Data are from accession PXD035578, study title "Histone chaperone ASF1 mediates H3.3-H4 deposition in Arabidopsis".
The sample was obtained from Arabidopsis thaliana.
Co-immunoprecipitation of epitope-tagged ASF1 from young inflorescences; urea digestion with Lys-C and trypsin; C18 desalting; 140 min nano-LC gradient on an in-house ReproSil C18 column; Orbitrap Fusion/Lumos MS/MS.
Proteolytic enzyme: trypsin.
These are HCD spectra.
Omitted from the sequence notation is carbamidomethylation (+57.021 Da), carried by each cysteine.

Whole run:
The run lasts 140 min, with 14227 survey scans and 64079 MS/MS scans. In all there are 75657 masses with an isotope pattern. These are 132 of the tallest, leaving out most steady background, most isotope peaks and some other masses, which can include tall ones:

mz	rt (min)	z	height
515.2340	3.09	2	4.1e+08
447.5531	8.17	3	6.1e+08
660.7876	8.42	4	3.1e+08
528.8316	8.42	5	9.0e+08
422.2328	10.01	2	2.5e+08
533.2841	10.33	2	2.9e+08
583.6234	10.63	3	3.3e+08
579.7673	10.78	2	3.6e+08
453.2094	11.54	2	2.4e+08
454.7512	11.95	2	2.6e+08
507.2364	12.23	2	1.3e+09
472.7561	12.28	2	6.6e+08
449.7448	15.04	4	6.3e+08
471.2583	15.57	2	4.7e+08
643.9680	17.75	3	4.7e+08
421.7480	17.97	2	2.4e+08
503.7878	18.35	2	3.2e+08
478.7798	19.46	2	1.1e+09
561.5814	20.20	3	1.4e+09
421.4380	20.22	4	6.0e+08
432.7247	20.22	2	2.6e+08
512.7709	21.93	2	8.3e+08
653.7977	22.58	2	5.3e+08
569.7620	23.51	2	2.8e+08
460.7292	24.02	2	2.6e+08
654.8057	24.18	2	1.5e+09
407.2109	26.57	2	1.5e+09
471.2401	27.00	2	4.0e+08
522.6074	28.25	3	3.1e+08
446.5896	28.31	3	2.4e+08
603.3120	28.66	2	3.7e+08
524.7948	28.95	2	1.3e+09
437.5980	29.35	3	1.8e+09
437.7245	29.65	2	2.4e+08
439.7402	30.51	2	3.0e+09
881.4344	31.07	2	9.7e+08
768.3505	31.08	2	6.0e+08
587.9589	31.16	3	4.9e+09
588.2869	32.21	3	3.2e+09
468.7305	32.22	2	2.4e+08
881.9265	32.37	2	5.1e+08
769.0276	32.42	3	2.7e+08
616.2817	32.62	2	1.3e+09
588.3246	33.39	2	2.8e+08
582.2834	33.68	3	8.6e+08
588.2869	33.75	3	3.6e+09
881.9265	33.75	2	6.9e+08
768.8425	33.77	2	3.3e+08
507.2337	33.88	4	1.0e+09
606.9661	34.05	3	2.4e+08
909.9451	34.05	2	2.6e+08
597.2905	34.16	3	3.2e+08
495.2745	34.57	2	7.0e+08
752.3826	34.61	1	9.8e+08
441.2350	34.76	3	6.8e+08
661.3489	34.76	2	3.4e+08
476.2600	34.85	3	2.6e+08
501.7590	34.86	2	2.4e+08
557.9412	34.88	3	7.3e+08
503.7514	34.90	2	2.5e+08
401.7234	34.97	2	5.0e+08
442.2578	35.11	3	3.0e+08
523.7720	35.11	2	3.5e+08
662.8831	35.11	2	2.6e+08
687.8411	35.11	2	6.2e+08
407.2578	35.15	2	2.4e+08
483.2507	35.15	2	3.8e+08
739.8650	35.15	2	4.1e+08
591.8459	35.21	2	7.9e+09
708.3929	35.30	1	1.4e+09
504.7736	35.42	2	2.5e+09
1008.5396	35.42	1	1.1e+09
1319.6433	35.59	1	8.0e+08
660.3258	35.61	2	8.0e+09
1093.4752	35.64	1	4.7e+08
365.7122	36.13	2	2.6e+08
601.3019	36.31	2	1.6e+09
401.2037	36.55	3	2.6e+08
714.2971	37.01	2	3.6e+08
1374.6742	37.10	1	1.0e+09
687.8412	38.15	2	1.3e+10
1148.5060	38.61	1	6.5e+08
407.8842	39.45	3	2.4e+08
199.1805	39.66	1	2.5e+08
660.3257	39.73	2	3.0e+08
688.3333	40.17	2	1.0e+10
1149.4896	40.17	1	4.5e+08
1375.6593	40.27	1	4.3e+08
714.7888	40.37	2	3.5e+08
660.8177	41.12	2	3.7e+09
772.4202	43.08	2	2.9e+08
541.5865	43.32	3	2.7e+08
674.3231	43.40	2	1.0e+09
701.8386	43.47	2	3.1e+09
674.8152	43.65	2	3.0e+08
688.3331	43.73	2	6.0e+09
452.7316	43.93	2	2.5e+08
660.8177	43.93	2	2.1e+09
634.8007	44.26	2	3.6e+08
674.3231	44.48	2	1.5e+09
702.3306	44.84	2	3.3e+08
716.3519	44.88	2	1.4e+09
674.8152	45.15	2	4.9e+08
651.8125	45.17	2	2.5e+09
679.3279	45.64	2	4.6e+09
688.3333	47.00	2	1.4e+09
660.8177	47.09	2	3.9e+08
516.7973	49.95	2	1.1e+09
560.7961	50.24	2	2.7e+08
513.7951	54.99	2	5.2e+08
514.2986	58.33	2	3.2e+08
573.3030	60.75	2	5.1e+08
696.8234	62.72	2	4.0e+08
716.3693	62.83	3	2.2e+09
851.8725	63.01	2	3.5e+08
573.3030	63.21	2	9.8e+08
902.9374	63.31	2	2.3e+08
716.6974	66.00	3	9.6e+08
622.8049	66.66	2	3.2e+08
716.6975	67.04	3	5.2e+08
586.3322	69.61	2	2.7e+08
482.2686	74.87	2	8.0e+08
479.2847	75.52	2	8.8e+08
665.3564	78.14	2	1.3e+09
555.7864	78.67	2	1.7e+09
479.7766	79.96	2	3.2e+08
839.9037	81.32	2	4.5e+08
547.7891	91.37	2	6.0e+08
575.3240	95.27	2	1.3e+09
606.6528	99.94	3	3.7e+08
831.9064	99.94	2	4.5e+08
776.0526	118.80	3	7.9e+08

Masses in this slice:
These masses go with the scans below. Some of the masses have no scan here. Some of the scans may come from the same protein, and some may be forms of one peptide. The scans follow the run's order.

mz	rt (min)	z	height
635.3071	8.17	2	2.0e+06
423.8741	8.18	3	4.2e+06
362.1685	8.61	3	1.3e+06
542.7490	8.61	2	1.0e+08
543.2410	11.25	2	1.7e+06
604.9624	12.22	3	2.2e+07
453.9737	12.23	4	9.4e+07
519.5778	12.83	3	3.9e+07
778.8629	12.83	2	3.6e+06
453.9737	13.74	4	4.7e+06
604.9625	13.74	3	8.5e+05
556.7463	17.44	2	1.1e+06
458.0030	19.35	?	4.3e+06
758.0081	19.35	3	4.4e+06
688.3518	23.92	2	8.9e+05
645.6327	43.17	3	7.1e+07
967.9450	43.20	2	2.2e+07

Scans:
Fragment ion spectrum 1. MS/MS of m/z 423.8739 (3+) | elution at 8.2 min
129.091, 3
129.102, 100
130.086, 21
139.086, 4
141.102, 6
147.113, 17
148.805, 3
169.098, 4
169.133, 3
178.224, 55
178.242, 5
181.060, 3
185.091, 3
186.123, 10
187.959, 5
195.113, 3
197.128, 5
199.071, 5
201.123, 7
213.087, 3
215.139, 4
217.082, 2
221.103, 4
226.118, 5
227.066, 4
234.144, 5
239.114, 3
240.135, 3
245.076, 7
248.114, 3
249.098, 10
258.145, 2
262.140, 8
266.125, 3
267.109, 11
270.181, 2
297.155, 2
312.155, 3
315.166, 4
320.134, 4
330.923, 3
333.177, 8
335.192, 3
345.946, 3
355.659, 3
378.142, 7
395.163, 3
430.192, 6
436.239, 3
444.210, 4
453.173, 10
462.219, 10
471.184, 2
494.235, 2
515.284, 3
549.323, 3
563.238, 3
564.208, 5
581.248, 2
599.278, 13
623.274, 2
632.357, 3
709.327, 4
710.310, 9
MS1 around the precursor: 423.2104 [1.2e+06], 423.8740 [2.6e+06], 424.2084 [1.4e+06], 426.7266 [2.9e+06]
Peak identities:
| m/z | ion |
|---|---|
| 147.113 | y1 +K |
| 262.140 | y2 +D |
| 333.177 | y3 +A |
| 462.219 | y4 +E |
| 599.278 | y5 +H |
| 186.123 | b2 +GK |
| 315.166 | b3 +E |
| 430.192 | b4 +D |
| 129.102 | y1-H2O |
| 130.086 | y1-NH3 |
| 444.210 | y4-H2O |
| 709.327 | y6-H2O |
| 710.310 | y6-NH3 |
| 355.659 | y6-NH3^2+ |
| 169.098 | b2-NH3 |
| 297.155 | b3-H2O |
| 453.173 | internal HEAD |
| 494.235 | internal DIQH |
Best candidate: GKEDIQHEADK
Posterior probability: 99%
From: DEK domain-containing chromatin-associated protein 3 (DEK3, Q9SUA1)

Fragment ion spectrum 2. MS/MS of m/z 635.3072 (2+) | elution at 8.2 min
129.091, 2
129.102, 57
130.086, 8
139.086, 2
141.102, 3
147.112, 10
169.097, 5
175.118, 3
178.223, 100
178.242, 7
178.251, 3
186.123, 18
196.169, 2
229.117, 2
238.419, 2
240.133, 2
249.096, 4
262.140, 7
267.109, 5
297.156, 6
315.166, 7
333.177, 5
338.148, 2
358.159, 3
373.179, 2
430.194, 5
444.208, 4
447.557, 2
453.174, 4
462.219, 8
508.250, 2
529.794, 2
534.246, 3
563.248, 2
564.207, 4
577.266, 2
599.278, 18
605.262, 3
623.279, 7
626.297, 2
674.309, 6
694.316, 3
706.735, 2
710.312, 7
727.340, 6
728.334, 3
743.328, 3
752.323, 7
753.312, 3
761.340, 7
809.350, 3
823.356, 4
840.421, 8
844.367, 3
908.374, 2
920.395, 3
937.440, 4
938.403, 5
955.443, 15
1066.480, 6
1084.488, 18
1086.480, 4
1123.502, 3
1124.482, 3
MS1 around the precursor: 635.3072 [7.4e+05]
The same neutral mass as scan 1, in a different charge state and at about the same time. Shared peaks include scan 1's b2, b3, b4, y1, y2, y3, y4 and y5.
Peak identities:
| m/z | ion |
|---|---|
| 147.112 | y1 +K |
| 262.140 | y2 +D |
| 333.177 | y3 +A |
| 462.219 | y4 +E |
| 599.278 | y5 +H |
| 727.340 | y6 +Q |
| 840.421 | y7 +I |
| 955.443 | y8 +D |
| 1084.488 | y9 +E |
| 186.123 | b2 +GK |
| 315.166 | b3 +E |
| 430.194 | b4 +D |
| 937.440 | b8 |
| 1123.502 | b10 +AD |
| 129.102 | y1-H2O |
| 130.086 | y1-NH3 |
| 444.208 | y4-H2O |
| 710.312 | y6-NH3 |
| 1066.480 | y9-H2O |
| 169.097 | b2-NH3 |
| 297.156 | b3-H2O |
| 626.297 | p-H2O^2+ |
| 338.148 | internal HEA |
| 358.159 | internal EDI |
| 453.174 | internal HEAD |
| 508.250 | internal IQHE |
Best candidate: GKEDIQHEADK
Posterior probability: 99%
From: DEK domain-containing chromatin-associated protein 3 (DEK3, Q9SUA1)

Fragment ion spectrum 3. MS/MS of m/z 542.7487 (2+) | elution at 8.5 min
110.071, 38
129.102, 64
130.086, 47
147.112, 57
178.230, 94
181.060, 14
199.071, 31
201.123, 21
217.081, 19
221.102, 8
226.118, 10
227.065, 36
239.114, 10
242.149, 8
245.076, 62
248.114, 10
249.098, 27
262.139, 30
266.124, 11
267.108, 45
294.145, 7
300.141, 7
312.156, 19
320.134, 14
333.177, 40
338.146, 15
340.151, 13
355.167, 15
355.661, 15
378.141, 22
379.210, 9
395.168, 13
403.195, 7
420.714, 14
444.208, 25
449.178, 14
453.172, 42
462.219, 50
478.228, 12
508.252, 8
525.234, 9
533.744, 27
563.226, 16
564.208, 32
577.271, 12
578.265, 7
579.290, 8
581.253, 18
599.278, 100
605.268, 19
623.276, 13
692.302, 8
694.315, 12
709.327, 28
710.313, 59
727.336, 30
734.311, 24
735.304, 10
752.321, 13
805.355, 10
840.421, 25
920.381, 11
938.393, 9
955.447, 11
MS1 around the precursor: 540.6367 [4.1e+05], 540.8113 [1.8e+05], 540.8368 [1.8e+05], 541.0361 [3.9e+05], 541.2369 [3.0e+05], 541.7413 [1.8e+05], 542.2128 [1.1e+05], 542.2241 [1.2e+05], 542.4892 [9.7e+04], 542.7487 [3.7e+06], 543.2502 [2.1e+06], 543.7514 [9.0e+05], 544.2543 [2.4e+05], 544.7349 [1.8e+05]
Against scan 2, the neutral mass is about 185.12 Da lighter. The peaks in common include that scan's y1, y2, y3, y4, y5, y6, y7 and y8. Moved by the same mass: that scan's b4 to 245.076 (b2 here), b8 to 752.321 (b6 here).
Peak identities:
| m/z | ion |
|---|---|
| 147.112 | y1 +K |
| 262.139 | y2 +D |
| 333.177 | y3 +A |
| 462.219 | y4 +E |
| 599.278 | y5 +H |
| 300.141 | y5^2+ |
| 727.336 | y6 +Q |
| 840.421 | y7 +I |
| 420.714 | y7^2+ |
| 955.447 | y8 +D |
| 478.228 | y8^2+ |
| 245.076 | b2 +ED |
| 623.276 | b5 +IQH |
| 752.321 | b6 +E |
| 129.102 | y1-H2O |
| 130.086 | y1-NH3 |
| 444.208 | y4-H2O |
| 709.327 | y6-H2O |
| 710.313 | y6-NH3 |
| 355.167 | y6-H2O^2+ |
| 355.661 | y6-NH3^2+ |
| 227.065 | b2-H2O |
| 340.151 | b3-H2O |
| 605.268 | b5-H2O |
| 734.311 | b6-H2O |
| 920.381 | b8-H2O |
| 217.081 | a2 |
| 533.744 | p-H2O^2+ |
| 239.114 | internal HE-CO |
| 242.149 | internal IQ |
| 249.098 | internal HE-H2O |
| 266.124 | internal QH |
| 267.108 | internal HE |
| 320.134 | internal HEA-H2O |
| 338.146 | internal HEA |
| 379.210 | internal IQH |
| 395.168 | internal QHE |
| 453.172 | internal HEAD |
| 508.252 | internal IQHE |
| 110.071 | H immonium |
Best candidate: EDIQHEADK
Posterior probability: 99%
From: DEK domain-containing chromatin-associated protein 3 (DEK3, Q9SUA1)

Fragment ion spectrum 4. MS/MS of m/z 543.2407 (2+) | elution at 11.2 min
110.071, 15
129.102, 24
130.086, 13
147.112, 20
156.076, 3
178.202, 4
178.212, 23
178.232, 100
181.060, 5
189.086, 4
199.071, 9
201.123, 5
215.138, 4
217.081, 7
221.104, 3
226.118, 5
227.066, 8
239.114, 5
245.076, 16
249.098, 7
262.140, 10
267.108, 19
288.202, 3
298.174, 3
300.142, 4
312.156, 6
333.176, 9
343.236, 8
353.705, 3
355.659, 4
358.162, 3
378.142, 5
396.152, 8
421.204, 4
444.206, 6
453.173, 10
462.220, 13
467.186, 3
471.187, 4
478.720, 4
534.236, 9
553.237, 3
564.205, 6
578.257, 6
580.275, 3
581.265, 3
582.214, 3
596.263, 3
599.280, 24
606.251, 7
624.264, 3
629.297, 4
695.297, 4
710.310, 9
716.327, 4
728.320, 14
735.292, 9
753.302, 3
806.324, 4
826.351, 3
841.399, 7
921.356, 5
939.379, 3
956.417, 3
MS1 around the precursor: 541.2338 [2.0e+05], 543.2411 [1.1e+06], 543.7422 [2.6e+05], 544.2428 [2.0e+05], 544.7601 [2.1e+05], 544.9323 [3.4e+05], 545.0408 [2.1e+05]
Against scan 3, this peptide measures about 0.98 Da heavier. The peaks in common include scan 3's b2, y1, y2, y3, y4, y5 and y5^2+. Shifted by that mass, divided by the ion's charge: scan 3's b5 to 624.264, b6 to 753.302, y6 to 728.320, y7 to 841.399, y7^2+ to 421.204.
Peak identities:
| m/z | ion |
|---|---|
| 147.112 | y1 +K |
| 262.140 | y2 +D |
| 333.176 | y3 +A |
| 462.220 | y4 +E |
| 599.280 | y5 +H |
| 300.142 | y5^2+ |
| 728.320 | y6 +Q[+0.9840] |
| 841.399 | y7 +I |
| 421.204 | y7^2+ |
| 956.417 | y8 +D |
| 478.720 | y8^2+ |
| 245.076 | b2 +ED |
| 358.162 | b3 +I |
| 624.264 | b5 +Q[+0.9840]H |
| 753.302 | b6 +E |
| 939.379 | b8 +AD |
| 129.102 | y1-H2O |
| 130.086 | y1-NH3 |
| 444.206 | y4-H2O |
| 581.265 | y5-H2O |
| 710.310 | y6-H2O |
| 355.659 | y6-H2O^2+ |
| 227.066 | b2-H2O |
| 606.251 | b5-H2O |
| 735.292 | b6-H2O |
| 806.324 | b7-H2O |
| 921.356 | b8-H2O |
| 217.081 | a2 |
| 596.263 | a5 |
| 534.236 | p-H2O^2+ |
| 239.114 | internal Q[+0.9840]H-CO |
| 267.108 | internal Q[+0.9840]H |
| 378.142 | internal Q[+0.9840]HE-H2O |
| 396.152 | internal Q[+0.9840]HE |
| 453.173 | internal HEAD |
| 467.186 | internal Q[+0.9840]HEA |
| 110.071 | H immonium |
Best candidate: EDIQ[+0.9840]HEADK
Posterior probability: 99%
From: DEK domain-containing chromatin-associated protein 3 (DEK3, Q9SUA1)

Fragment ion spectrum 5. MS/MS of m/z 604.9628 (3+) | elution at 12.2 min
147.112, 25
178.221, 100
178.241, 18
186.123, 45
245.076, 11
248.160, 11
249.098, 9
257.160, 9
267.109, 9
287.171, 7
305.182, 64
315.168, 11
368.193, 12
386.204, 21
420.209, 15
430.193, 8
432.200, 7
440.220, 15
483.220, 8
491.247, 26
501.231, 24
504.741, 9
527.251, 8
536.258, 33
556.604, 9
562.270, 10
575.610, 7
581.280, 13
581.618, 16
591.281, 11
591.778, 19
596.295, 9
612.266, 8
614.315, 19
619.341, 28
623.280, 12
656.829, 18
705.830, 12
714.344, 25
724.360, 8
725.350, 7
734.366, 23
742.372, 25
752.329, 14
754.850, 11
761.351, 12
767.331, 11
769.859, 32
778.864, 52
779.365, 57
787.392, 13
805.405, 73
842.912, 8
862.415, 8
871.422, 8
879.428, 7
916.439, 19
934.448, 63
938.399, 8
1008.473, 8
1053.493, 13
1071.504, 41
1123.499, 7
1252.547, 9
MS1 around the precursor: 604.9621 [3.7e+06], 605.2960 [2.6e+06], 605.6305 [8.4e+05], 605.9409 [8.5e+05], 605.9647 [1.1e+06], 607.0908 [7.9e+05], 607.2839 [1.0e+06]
Peak identities:
| m/z | ion |
|---|---|
| 147.112 | y1 +K |
| 248.160 | y2 +T |
| 305.182 | y3 +G |
| 420.209 | y4 +N[+0.9840] |
| 491.247 | y5 +A |
| 619.341 | y6 +K |
| 734.366 | y7 +D |
| 805.405 | y8 +A |
| 934.448 | y9 +E |
| 1071.504 | y10 +H |
| 536.258 | y10^2+ |
| 656.829 | y12^2+ +IQ |
| 714.344 | y13^2+ +D |
| 778.864 | y14^2+ +E |
| 842.912 | y15^2+ +K |
| 871.422 | y16^2+ +G |
| 581.280 | y16^3+ |
| 257.160 | b3 +AGK |
| 386.204 | b4 +E |
| 501.231 | b5 +D |
| 614.315 | b6 +I |
| 742.372 | b7 +Q |
| 879.428 | b8 +H |
| 440.220 | b8^2+ |
| 1008.473 | b9 +E |
| 504.741 | b9^2+ |
| 754.850 | b14^2+ |
| 287.171 | y3-H2O |
| 787.392 | y8-H2O |
| 916.439 | y9-H2O |
| 1053.493 | y10-H2O |
| 527.251 | y10-H2O^2+ |
| 591.281 | y11-H2O^2+ |
| 591.778 | y11-NH3^2+ |
| 705.830 | y13-NH3^2+ |
| 769.859 | y14-H2O^2+ |
| 368.193 | b4-H2O |
| 483.220 | b5-H2O |
| 724.360 | b7-H2O |
| 725.350 | b7-NH3 |
| 186.123 | internal GK |
| 245.076 | internal ED |
| 249.098 | internal HE-H2O |
| 267.109 | internal HE |
| 315.168 | internal GKE |
| 430.193 | internal GKED |
| 581.618 | y16^3+ 13C |
| 779.365 | y14^2+ 13C |
Best candidate: AGKEDIQHEADKAN[+0.9840]GTK
Posterior probability: 99%
From: DEK domain-containing chromatin-associated protein 3 (DEK3, Q9SUA1)

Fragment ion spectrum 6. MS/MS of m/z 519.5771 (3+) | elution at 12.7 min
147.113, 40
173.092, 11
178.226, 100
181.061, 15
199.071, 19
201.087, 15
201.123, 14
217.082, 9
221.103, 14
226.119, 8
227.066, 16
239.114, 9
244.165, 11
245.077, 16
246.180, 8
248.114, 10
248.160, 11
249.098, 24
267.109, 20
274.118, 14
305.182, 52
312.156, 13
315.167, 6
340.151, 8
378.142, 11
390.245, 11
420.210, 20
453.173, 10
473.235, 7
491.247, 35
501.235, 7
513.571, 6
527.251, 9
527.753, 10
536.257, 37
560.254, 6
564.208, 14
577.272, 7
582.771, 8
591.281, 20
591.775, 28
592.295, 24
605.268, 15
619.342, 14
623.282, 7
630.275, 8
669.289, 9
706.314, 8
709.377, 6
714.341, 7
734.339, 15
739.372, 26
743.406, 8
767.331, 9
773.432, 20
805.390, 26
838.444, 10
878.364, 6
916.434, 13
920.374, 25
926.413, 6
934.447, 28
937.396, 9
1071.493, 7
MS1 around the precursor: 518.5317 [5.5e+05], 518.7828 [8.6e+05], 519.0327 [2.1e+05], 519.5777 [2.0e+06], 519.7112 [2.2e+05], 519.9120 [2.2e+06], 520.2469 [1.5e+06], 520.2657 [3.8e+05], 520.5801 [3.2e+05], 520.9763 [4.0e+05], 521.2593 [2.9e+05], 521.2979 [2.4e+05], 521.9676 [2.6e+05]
Relative to scan 5, the neutral mass is about 256.16 Da lighter. The peaks in common include that scan's y2, y3, y4, y5, y6, y9, y10^2+ and y13^2+. Shifted by that mass: scan 5's b5 to 245.077 (b2 here), b8 to 623.282 (b5 here).
Peak identities:
| m/z | ion |
|---|---|
| 147.113 | y1 +K |
| 248.160 | y2 +T |
| 305.182 | y3 +G |
| 420.210 | y4 +N[+0.9840] |
| 491.247 | y5 +A |
| 619.342 | y6 +K |
| 934.447 | y9 +EAD |
| 536.257 | y10^2+ +H |
| 714.341 | y13^2+ +DIQ |
| 245.077 | b2 +ED |
| 623.282 | b5 +IQH |
| 473.235 | y5-H2O |
| 916.434 | y9-H2O |
| 527.251 | y10-H2O^2+ |
| 591.281 | y11-H2O^2+ |
| 591.775 | y11-NH3^2+ |
| 227.066 | b2-H2O |
| 340.151 | b3-H2O |
| 605.268 | b5-H2O |
| 920.374 | b8-H2O |
| 560.254 | b10-H2O^2+ |
| 217.082 | a2 |
| 513.571 | p-H2O^3+ |
| 173.092 | internal EA-CO |
| 201.087 | internal EA |
| 239.114 | internal HE-CO |
| 249.098 | internal HE-H2O |
| 267.109 | internal HE |
| 315.167 | internal ADK |
| 453.173 | internal HEAD |
| 527.753 | y10-H2O^2+ 13C |
Best candidate: EDIQHEADKAN[+0.9840]GTK
Posterior probability: 99%
From: DEK domain-containing chromatin-associated protein 3 (DEK3, Q9SUA1)

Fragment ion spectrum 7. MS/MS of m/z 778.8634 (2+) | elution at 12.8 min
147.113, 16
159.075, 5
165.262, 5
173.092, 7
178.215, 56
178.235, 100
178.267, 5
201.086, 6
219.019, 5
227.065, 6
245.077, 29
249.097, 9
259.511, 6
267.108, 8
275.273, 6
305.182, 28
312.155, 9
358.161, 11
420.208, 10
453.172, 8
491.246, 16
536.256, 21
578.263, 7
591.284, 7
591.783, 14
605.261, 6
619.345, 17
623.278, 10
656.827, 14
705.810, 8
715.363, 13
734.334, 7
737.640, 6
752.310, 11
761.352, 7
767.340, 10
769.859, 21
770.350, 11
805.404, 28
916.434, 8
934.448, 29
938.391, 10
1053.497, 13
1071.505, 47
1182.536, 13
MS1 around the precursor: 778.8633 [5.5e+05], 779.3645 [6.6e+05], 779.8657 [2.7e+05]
Same neutral mass as scan 6, in a different charge state and at about the same time. Shared peaks include scan 6's b5, y1, y3, y4, y5, y6, y9 and y10^2+.
Peak identities:
| m/z | ion |
|---|---|
| 147.113 | y1 +K |
| 305.182 | y3 +GT |
| 420.208 | y4 +N[+0.9840] |
| 491.246 | y5 +A |
| 619.345 | y6 +K |
| 805.404 | y8 +AD |
| 934.448 | y9 +E |
| 1071.505 | y10 +H |
| 536.256 | y10^2+ |
| 656.827 | y12^2+ +IQ |
| 245.077 | b2 +ED |
| 358.161 | b3 +I |
| 623.278 | b5 +QH |
| 938.391 | b8 +EAD |
| 705.810 | b13^2+ |
| 916.434 | y9-H2O |
| 1053.497 | y10-H2O |
| 1182.536 | y11-NH3 |
| 591.284 | y11-H2O^2+ |
| 227.065 | b2-H2O |
| 769.859 | p-H2O^2+ |
| 770.350 | p-NH3^2+ |
| 159.075 | internal GT |
| 173.092 | internal EA-CO |
| 201.086 | internal EA |
| 249.097 | internal HE-H2O |
| 267.108 | internal HE |
| 453.172 | internal HEAD |
Best candidate: EDIQHEADKAN[+0.9840]GTK
Posterior probability: 99%
From: DEK domain-containing chromatin-associated protein 3 (DEK3, Q9SUA1)

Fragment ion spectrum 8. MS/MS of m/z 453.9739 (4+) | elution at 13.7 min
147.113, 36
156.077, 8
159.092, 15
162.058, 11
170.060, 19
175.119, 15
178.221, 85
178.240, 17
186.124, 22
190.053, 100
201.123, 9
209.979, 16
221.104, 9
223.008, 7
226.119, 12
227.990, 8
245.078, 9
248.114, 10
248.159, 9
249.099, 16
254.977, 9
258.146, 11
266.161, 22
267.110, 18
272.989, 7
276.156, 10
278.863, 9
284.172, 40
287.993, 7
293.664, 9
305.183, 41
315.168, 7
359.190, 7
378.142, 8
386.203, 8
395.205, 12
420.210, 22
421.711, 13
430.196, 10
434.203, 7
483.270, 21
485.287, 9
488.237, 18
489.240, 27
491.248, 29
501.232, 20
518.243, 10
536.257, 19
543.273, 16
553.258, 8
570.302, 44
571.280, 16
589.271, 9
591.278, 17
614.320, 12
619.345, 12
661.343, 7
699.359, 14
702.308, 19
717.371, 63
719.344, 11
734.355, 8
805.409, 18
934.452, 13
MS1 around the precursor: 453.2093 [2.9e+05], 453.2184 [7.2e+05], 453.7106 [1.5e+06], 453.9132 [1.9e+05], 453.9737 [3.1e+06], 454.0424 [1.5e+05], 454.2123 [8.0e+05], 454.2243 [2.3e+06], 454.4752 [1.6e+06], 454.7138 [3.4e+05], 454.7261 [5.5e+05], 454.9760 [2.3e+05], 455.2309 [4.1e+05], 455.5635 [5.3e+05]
Same neutral mass as scan 5, in a different charge state, but 2 min later. The peaks in common include scan 5's y2, y3, y4, y5, y6, y8, y9 and y10^2+.
Peak identities:
| m/z | ion |
|---|---|
| 147.113 | y1 +K |
| 248.159 | y2 +T |
| 305.183 | y3 +G |
| 420.210 | y4 +N[+0.9840] |
| 491.248 | y5 +A |
| 619.345 | y6 +K |
| 805.409 | y8 +AD |
| 934.452 | y9 +E |
| 536.257 | y10^2+ +H |
| 386.203 | b4 |
| 501.232 | b5 +D |
| 614.320 | b6 +I |
| 591.278 | y11-H2O^2+ |
| 589.271 | b11-NH3^2+ |
| 315.168 | internal GKE |
| 430.196 | internal GKED |
Best candidate: AGKEDIQHEADKAN[+0.9840]GTK
Posterior probability: 99%
From: DEK domain-containing chromatin-associated protein 3 (DEK3, Q9SUA1)

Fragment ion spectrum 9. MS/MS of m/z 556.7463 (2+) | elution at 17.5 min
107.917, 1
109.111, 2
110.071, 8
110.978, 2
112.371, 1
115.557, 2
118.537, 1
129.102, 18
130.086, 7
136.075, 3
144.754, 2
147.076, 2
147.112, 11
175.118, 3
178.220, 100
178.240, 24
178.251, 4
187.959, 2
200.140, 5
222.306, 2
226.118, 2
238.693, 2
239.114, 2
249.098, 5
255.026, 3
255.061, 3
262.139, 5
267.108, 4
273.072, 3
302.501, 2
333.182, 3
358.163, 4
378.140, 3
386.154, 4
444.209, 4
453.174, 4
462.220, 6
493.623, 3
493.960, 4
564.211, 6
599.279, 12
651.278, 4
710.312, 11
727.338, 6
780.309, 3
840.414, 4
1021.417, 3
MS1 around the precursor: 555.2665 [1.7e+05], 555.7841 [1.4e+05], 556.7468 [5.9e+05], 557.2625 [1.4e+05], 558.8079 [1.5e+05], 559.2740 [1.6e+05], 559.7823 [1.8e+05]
Compared with scan 3, the neutral mass is about 28.00 Da heavier. The peaks in common include that scan's y1, y2, y3, y4, y5, y6 and y7. Moved by the same mass: scan 3's b2 to 273.072, b5 to 651.278, b6 to 780.309.
Peak identities:
| m/z | ion |
|---|---|
| 147.112 | y1 +K |
| 262.139 | y2 +D |
| 333.182 | y3 +A |
| 462.220 | y4 +E |
| 599.279 | y5 +H |
| 727.338 | y6 +Q |
| 840.414 | y7 +I |
| 273.072 | b2 +[+27.9949]-ED |
| 386.154 | b3 +I |
| 651.278 | b5 +QH |
| 780.309 | b6 +E |
| 129.102 | y1-H2O |
| 130.086 | y1-NH3 |
| 444.209 | y4-H2O |
| 710.312 | y6-NH3 |
| 255.061 | b2-H2O |
| 358.163 | a3 |
| 453.174 | internal HEAD |
| 110.071 | H immonium |
Best candidate: [+27.9949]-EDIQHEADK
Posterior probability: 90%
From: DEK domain-containing chromatin-associated protein 3 (DEK3, Q9SUA1)

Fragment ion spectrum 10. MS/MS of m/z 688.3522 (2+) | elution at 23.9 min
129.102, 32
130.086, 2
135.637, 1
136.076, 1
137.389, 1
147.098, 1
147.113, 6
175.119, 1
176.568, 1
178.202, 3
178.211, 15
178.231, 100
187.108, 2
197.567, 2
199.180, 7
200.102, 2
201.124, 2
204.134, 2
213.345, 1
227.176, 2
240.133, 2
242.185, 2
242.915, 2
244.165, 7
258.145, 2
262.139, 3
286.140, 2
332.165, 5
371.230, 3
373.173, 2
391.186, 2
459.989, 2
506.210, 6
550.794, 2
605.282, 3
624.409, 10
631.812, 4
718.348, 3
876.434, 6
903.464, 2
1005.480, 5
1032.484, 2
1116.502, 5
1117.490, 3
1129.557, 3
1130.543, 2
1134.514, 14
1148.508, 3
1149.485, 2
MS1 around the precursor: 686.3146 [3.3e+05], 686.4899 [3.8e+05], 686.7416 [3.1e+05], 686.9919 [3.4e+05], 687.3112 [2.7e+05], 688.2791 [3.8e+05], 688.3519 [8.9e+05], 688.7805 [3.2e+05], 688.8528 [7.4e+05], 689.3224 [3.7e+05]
Peak identities:
| m/z | ion |
|---|---|
| 147.113 | y1 +K |
| 262.139 | y2 +D |
| 391.186 | y3 +E |
| 506.210 | y4 +D |
| 605.282 | y5 +V |
| 718.348 | y6 +L |
| 876.434 | y8 +GT |
| 1005.480 | y9 +E |
| 1134.514 | y10 +E |
| 631.812 | y11^2+ +K |
| 242.185 | b2 +IK |
| 371.230 | b3 +E |
| 129.102 | y1-H2O |
| 130.086 | y1-NH3 |
| 373.173 | y3-H2O |
| 1116.502 | y10-H2O |
| 1117.490 | y10-NH3 |
Best candidate: IKEEGTLVDEDK
Posterior probability: 99%
From: DEK domain-containing chromatin-associated protein 3 (DEK3, Q9SUA1)

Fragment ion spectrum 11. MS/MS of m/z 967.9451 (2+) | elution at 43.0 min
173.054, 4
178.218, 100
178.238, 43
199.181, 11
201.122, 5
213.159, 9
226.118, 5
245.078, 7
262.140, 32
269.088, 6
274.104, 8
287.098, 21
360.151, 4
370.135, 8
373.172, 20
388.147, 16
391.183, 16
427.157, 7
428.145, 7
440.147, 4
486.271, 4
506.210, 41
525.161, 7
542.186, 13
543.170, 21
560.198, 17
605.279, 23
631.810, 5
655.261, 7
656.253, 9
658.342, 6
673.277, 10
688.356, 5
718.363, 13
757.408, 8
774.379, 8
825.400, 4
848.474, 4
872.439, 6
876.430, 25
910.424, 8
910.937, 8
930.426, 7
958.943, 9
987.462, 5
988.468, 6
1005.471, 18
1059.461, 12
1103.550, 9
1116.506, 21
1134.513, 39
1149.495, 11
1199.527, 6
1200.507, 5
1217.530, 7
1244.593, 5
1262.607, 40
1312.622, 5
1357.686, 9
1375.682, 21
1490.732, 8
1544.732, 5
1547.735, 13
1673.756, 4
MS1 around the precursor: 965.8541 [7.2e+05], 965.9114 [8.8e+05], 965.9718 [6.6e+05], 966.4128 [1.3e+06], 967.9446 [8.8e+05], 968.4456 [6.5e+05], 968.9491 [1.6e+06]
Against scan 10, the neutral mass is about 559.19 Da heavier. Shared peaks include that scan's y3, y4, y5, y6, y8, y9, y10 and y11^2+. Moved by the same mass: scan 10's b3 to 930.426 (b9 here).
Peak identities:
| m/z | ion |
|---|---|
| 262.140 | y2 +DK |
| 391.183 | y3 +E |
| 506.210 | y4 +D |
| 605.279 | y5 +V |
| 718.363 | y6 +L |
| 876.430 | y8 +GT |
| 1005.471 | y9 +E |
| 1134.513 | y10 +E |
| 1262.607 | y11 +K |
| 631.810 | y11^2+ |
| 1375.682 | y12 +I |
| 688.356 | y12^2+ |
| 1490.732 | y13 +D |
| 1547.735 | y14 +G |
| 774.379 | y14^2+ |
| 910.424 | y17^2+ +GNT |
| 173.054 | b2 +DG |
| 287.098 | b3 +N |
| 388.147 | b4 +T |
| 560.198 | b6 +GD |
| 673.277 | b7 +I |
| 930.426 | b9 +KE |
| 1059.461 | b10 +E |
| 1217.530 | b12 +GT |
| 1544.732 | b15 +LVD |
| 1673.756 | b16 +E |
| 373.172 | y3-H2O |
| 987.462 | y9-H2O |
| 1116.506 | y10-H2O |
| 1244.593 | y11-H2O |
| 1357.686 | y12-H2O |
| 269.088 | b3-H2O |
| 370.135 | b4-H2O |
| 427.157 | b5-H2O |
| 428.145 | b5-NH3 |
| 542.186 | b6-H2O |
| 543.170 | b6-NH3 |
| 655.261 | b7-H2O |
| 656.253 | b7-NH3 |
| 1199.527 | b12-H2O |
| 1200.507 | b12-NH3 |
| 1312.622 | b13-H2O |
| 360.151 | a4 |
| 958.943 | p-H2O^2+ |
| 213.159 | internal LV |
| 245.078 | internal DE |
| 274.104 | internal TGD |
| 988.468 | y9-H2O 13C |
Best candidate: DGNTGDIKEEGTLVDEDK
Posterior probability: 99%
From: DEK domain-containing chromatin-associated protein 3 (DEK3, Q9SUA1)

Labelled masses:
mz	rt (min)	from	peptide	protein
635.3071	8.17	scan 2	GKEDIQHEADK	DEK3
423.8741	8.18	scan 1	GKEDIQHEADK	DEK3
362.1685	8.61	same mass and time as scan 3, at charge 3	EDIQHEADK	DEK3
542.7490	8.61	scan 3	EDIQHEADK	DEK3
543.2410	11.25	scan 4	EDIQ[+0.9840]HEADK	DEK3
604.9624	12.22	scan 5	AGKEDIQHEADKAN[+0.9840]GTK	DEK3
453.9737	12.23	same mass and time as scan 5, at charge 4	AGKEDIQHEADKAN[+0.9840]GTK	DEK3
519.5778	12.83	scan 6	EDIQHEADKAN[+0.9840]GTK	DEK3
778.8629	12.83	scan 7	EDIQHEADKAN[+0.9840]GTK	DEK3
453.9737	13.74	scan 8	AGKEDIQHEADKAN[+0.9840]GTK	DEK3
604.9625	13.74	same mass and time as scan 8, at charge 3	AGKEDIQHEADKAN[+0.9840]GTK	DEK3
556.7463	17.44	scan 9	[+27.9949]-EDIQHEADK	DEK3
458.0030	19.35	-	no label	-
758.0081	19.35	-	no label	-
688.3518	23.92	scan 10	IKEEGTLVDEDK	DEK3
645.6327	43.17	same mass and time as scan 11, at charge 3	DGNTGDIKEEGTLVDEDK	DEK3
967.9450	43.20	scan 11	DGNTGDIKEEGTLVDEDK	DEK3

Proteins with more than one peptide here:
- Scans 1, 2, 3, 4, 5, 6, 7, 8, 9, 10 and 11: 6 peptides of DEK domain-containing chromatin-associated protein 3 (DEK3, Q9SUA1). These scans cover residues 158-192 of its 763 residues.